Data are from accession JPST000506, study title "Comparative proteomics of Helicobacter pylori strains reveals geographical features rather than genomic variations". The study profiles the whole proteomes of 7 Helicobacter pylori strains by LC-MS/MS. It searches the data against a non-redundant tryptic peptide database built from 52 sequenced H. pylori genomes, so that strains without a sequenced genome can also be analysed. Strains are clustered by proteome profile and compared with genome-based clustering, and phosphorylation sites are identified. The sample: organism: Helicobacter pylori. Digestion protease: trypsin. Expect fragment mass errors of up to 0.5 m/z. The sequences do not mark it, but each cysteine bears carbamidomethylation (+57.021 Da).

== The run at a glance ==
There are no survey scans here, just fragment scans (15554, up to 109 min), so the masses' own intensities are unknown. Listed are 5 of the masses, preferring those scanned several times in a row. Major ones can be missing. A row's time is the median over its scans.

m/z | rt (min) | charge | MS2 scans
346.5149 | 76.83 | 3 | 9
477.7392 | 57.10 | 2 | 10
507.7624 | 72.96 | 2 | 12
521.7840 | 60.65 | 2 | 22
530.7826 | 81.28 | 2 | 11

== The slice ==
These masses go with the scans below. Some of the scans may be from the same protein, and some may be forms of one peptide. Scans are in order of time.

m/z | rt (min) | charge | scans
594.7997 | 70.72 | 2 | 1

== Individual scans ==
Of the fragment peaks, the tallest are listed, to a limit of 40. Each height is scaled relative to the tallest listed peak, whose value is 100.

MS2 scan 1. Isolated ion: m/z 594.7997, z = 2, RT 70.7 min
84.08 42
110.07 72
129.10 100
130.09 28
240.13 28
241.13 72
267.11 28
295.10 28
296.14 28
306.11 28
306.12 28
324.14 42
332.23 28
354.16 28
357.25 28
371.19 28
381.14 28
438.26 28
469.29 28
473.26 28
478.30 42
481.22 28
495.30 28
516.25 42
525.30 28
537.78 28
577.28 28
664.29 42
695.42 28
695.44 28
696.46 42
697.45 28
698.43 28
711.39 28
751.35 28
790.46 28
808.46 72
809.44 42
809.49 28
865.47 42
Match: GVSHLEANFSK
Confidence: confident
Protein: Cag pathogenicity island protein (cagA, Q8KZI6)
Fragment ions: 495.30 y4, 695.42 y6 +EA, 808.46 y7 +L, 473.26 y8++ +H, 129.10 a2, 381.14 y3 or b4, 478.30 b9++ or y4-NH3, 790.46 b8-H2O or y7-H2O, 110.07 imm H, 809.44 y7 M+1

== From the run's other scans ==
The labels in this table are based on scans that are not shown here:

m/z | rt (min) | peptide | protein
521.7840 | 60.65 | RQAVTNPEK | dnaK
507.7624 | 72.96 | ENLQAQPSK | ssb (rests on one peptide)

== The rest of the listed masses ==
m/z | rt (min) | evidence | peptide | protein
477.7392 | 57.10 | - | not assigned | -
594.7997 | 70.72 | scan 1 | GVSHLEANFSK | cagA
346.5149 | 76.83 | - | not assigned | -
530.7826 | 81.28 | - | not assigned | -